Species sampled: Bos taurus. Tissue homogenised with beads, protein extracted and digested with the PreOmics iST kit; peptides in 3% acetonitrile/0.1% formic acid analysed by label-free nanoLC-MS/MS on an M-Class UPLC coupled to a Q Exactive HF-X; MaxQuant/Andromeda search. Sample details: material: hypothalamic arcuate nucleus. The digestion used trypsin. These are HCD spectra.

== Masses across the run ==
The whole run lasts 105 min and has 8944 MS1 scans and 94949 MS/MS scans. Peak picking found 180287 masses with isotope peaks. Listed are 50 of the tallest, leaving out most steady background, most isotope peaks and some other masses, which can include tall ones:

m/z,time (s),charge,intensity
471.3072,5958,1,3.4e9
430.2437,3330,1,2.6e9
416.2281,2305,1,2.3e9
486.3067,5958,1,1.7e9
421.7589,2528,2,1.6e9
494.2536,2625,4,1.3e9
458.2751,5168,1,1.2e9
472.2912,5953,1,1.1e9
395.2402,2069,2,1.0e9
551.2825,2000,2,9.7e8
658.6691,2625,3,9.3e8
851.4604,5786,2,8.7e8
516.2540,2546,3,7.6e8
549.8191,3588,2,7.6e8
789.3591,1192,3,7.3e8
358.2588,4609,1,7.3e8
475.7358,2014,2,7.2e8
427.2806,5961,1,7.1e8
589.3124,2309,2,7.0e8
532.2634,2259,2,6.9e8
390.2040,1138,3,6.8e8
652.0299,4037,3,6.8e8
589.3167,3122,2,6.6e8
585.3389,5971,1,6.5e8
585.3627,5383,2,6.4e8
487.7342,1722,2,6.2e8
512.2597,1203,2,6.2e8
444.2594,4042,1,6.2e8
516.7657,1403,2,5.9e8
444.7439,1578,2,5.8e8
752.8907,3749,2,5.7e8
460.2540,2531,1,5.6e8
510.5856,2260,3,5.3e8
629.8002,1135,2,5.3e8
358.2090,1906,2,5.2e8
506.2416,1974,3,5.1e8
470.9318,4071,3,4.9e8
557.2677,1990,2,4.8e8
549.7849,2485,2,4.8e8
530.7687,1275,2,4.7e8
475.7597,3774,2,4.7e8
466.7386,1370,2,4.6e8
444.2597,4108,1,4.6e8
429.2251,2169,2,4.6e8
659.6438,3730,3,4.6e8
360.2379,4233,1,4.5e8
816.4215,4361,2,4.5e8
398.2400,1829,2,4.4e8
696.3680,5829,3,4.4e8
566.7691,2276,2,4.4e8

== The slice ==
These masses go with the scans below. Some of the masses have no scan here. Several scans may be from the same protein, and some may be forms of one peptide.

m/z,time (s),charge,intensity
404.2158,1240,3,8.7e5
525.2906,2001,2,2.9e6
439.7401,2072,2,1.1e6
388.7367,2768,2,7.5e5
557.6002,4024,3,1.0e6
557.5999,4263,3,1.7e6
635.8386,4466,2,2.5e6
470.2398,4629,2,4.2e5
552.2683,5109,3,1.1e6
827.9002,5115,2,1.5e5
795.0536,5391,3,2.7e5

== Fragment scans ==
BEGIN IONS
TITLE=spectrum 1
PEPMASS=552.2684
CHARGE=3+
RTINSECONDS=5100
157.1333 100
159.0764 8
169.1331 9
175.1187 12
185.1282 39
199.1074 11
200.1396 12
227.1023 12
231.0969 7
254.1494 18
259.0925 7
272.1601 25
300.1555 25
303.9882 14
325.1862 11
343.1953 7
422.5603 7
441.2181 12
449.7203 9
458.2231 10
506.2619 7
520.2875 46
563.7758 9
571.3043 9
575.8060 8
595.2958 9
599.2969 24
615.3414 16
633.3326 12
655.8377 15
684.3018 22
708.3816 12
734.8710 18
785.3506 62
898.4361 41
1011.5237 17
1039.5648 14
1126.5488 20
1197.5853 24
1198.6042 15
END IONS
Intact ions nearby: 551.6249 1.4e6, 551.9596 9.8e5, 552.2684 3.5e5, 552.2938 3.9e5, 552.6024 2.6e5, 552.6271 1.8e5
Fragment annotation: 520.2875 y8++, 1039.5648 y8, 633.3326 y10++, 175.1187 y1, 575.8060 y9-H2O++, 422.5603 y10+++, 231.0969 a2, 259.0925 b2
Match: EEMPEPFEHLLQR (90%)
From: Protachykinin-1 (TAC1, P01289)
Probably mixed in: ALSAIADLLTNEHER/3 at m/z 551.63, with 185.1282 b2, 272.1601 b3, 343.1953 b4, 441.2181 y3, 684.3018 y5, 785.3506 y6, 898.4361 y7, 1011.5237 y8, 1126.5488 y9, 1197.5853 y10

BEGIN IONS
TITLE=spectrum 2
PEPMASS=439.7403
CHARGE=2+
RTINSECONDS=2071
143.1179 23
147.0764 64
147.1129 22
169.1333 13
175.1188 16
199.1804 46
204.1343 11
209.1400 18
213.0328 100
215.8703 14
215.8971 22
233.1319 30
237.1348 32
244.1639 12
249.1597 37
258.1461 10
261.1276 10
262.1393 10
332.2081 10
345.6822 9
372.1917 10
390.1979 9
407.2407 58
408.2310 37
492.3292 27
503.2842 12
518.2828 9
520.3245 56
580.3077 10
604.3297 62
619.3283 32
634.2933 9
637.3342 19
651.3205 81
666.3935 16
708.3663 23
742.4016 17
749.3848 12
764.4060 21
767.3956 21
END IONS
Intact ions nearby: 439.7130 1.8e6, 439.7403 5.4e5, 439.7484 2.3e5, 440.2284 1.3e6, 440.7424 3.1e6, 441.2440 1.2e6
Fragment annotation: 708.3663 y5, 143.1179 a2, 175.1188 y1, 580.3077 y4, 345.6822 y5-H2O++
Match: AVQEYLR (90%)
From: Exocyst complex component 3 (EXOC3, Q0V8C2)

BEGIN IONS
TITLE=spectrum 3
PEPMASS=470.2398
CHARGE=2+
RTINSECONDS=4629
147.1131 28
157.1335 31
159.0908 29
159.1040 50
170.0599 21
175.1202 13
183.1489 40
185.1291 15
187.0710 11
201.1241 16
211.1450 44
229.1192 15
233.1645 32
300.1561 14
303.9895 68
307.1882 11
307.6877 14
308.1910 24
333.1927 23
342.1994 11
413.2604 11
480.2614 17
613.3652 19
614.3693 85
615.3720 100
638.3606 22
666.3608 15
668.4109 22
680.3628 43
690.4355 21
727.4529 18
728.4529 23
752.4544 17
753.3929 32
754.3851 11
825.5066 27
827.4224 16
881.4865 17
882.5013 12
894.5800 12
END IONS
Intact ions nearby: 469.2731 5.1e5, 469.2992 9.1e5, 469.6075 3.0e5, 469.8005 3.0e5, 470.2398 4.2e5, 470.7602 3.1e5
Fragment annotation: 753.3929 y6, 159.0908 immonium W, 147.1131 y1, 333.1927 y2, 480.2614 y3, 666.3608 y5
Match: WSSVFWK (90%)
From: Neurensin 1 (NRSN1, Q0VD08)

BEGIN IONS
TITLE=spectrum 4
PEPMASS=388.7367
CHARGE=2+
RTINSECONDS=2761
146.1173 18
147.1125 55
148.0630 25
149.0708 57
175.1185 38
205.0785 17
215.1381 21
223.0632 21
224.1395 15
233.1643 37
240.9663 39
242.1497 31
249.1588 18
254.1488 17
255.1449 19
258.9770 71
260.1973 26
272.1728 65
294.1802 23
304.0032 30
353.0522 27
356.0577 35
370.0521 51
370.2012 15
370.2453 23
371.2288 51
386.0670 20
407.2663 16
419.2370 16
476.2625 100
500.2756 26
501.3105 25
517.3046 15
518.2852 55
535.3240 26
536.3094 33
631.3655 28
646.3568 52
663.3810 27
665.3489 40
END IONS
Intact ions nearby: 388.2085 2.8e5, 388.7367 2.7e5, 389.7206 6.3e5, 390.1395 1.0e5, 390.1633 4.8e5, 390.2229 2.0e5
Fragment annotation: 147.1125 y1, 646.3568 y6-NH3, 242.1497 b2, 663.3810 y6, 535.3240 y5, 294.1802 y2, 407.2663 y3, 224.1395 b2-H2O
Match: IQGALFK (80%)
From: Otoancorin (OTOA, E1BGM5), if the peptide is right

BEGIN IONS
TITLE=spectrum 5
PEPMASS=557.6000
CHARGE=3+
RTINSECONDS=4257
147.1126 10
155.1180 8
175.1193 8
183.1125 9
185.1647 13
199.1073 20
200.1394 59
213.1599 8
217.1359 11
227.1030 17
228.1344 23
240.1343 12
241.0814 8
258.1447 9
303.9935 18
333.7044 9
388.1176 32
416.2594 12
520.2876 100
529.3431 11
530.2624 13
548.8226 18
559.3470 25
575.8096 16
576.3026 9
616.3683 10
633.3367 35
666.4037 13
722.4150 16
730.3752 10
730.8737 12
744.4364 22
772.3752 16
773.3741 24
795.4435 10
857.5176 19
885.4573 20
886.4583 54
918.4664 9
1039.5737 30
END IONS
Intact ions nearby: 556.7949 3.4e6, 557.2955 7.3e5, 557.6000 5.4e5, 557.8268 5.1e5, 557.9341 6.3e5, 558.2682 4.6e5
Against scan 1, the neutral mass is about 15.99 Da heavier. Recurring here: scan 1's y1, y8, y8++ and y10++.
Fragment annotation: 520.2876 y8++, 633.3367 y10++, 388.1176 b3-H2O, 1039.5737 y8, 575.8096 y9-H2O++, 666.4037 y5, 416.2594 y3, 529.3431 y4, 795.4435 y6, 576.3026 y9-NH3++, 333.7044 y5++, 175.1193 y1, 241.0814 b2-H2O
Match: EEM[Oxidation]PEPFEHLLQR (99%)
From: Protachykinin-1 (TAC1, P01289)

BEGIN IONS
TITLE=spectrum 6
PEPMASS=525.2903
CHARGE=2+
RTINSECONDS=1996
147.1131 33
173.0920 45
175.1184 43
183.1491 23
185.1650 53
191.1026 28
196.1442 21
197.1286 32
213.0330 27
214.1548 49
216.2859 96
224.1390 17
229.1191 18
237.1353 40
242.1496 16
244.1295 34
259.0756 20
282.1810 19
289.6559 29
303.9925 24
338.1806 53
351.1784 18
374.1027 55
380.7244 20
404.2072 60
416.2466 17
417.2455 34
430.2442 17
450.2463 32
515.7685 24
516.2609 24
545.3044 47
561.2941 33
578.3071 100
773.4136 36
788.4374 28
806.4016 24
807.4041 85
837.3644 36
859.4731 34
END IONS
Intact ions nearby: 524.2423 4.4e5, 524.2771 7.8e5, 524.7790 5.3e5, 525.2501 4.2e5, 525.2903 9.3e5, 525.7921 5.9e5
Fragment annotation: 578.3071 b5, 338.1806 b6++, 173.0920 y2-H2O, 237.1353 b2, 859.4731 b8, 244.1295 y3-H2O, 450.2463 b4, 289.6559 b5++, 191.1026 y2, 788.4374 b7, 282.1810 internal PLA, 351.1784 b3, 430.2442 b8++
Match: VHNVQPLAAT (99%)
From: Neurensin 1 (NRSN1, Q0VD08)

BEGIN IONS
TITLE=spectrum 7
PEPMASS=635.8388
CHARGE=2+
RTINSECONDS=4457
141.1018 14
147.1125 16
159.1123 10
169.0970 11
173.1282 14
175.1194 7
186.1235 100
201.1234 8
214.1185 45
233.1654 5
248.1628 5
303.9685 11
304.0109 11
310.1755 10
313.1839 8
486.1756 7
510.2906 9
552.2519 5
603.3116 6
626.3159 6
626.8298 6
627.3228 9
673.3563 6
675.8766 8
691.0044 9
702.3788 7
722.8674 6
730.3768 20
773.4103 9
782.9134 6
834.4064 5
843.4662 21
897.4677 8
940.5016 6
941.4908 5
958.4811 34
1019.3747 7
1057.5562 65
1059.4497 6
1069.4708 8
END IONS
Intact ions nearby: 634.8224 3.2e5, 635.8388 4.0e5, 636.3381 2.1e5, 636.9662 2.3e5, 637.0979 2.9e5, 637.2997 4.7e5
Fragment annotation: 186.1235 a2, 1057.5562 y9, 214.1185 b2, 958.4811 y8, 843.4662 y7, 730.3768 y6, 147.1125 y1, 173.1282 internal SL-CO, 310.1755 y2, 627.3228 precursor-NH3++, 510.2906 y4, 201.1234 internal SL, 313.1839 b3, 626.8298 precursor-H2O++, 673.3563 y5
Match: NVVDLGYSLYK (99%)
From: Lymphocyte antigen 6 complex, locus E (LY6E, Q1RMM2)

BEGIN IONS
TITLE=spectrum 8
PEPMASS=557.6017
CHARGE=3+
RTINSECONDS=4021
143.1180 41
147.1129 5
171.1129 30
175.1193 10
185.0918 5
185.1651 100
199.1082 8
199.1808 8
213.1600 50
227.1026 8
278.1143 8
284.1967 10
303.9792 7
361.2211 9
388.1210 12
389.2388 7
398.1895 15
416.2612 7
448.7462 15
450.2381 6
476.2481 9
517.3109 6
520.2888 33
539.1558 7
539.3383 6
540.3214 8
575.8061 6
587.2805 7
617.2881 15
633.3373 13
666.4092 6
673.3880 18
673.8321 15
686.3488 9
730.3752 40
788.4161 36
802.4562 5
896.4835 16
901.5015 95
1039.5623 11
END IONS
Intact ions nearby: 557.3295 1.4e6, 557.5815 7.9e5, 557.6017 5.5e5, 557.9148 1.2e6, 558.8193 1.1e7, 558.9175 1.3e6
The same precursor as scan 5, but 4 min earlier. Shared peaks include that scan's y1, y3, y5, y8, y8++ and y10++.
Fragment annotation: 520.2888 y8++, 633.3373 y10++, 388.1210 b3-H2O, 1039.5623 y8, 175.1193 y1, 416.2612 y3, 666.4092 y5, 575.8061 y9-H2O++
Match: EEM[Oxidation]PEPFEHLLQR (90%)
From: Protachykinin-1 (TAC1, P01289)
Probably mixed in: VILDGNILEK/2 at m/z 557.33, with 147.1129 y1, 213.1600 b2, 389.2388 y3, 673.3880 y6, 788.4161 y7, 901.5015 y8

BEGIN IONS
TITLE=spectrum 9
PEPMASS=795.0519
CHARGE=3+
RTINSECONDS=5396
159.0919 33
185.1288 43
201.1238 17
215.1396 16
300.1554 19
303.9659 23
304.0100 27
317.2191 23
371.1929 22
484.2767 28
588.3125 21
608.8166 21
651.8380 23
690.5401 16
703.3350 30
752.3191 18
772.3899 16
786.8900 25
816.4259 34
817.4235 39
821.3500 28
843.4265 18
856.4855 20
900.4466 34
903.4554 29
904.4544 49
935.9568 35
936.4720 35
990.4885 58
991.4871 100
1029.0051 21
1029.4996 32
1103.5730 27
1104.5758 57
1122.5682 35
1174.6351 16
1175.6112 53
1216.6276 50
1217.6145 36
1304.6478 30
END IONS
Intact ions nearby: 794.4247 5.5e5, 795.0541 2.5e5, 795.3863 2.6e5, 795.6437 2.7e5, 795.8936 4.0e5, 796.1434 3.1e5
Fragment annotation: 1216.6276 y12, 816.4259 y16++, 821.3500 b8-H2O, 608.8166 y12++, 752.3191 b7, 201.1238 y2-NH3
Match: HEAEEGVSLSQPSMDGVLDAIAK (60%)
From: Exocyst complex component 3 (EXOC3, Q0V8C2), if the peptide is right
Probably mixed in: LAVEALSSLDGDLAGR/2 at m/z 793.92, with 185.1288 b2, 484.2767 b5, 588.3125 y6, 703.3350 y7, 903.4554 y9, 990.4885 y10, 1103.5730 y11

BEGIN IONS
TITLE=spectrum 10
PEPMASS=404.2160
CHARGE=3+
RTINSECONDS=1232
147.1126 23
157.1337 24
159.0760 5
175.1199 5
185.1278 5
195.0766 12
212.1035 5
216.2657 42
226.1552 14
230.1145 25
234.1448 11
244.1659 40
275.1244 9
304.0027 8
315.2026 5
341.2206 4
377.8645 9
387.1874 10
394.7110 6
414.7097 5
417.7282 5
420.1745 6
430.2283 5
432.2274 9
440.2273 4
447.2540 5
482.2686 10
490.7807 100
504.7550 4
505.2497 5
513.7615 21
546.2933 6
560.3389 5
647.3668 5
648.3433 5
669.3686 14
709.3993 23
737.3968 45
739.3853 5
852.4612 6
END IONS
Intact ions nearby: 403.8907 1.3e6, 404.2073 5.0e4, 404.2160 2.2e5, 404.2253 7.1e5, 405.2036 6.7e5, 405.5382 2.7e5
Fragment annotation: 157.1337 a2, 147.1126 y1, 513.7615 y9++, 669.3686 y6, 432.2274 y8++, 394.7110 y7-H2O++, 505.2497 y9-NH3++, 185.1278 b2, 504.7550 y9-H2O++
Match: ALYGHGQLSHK (90%)
From: Protachykinin-1 (TAC1, P01289)

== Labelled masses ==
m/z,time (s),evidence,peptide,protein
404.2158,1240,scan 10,ALYGHGQLSHK,TAC1
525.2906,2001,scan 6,VHNVQPLAAT,NRSN1
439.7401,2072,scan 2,AVQEYLR,EXOC3
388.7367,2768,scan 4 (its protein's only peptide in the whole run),IQGALFK (uncertain),"OTOA, if the peptide is right (rests on one peptide)"
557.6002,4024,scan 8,EEM[Oxidation]PEPFEHLLQR,TAC1
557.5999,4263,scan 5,EEM[Oxidation]PEPFEHLLQR,TAC1
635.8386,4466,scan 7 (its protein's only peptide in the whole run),NVVDLGYSLYK,LY6E (rests on one peptide)
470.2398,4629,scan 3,WSSVFWK,NRSN1
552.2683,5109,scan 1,EEMPEPFEHLLQR,TAC1
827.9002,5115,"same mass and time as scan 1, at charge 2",EEMPEPFEHLLQR,TAC1
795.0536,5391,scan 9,HEAEEGVSLSQPSMDGVLDAIAK (uncertain),"EXOC3, if the peptide is right"

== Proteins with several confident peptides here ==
- Scans 1, 5, 8 and 10: 2 peptides of Protachykinin-1 (TAC1, P01289). These scans cover residues 42-54 and 86-96 of its 130 residues.
- Scans 3 and 6: 2 peptides of Neurensin 1 (NRSN1, Q0VD08). These scans cover residues 57-63 and 186-195 of its 195 residues.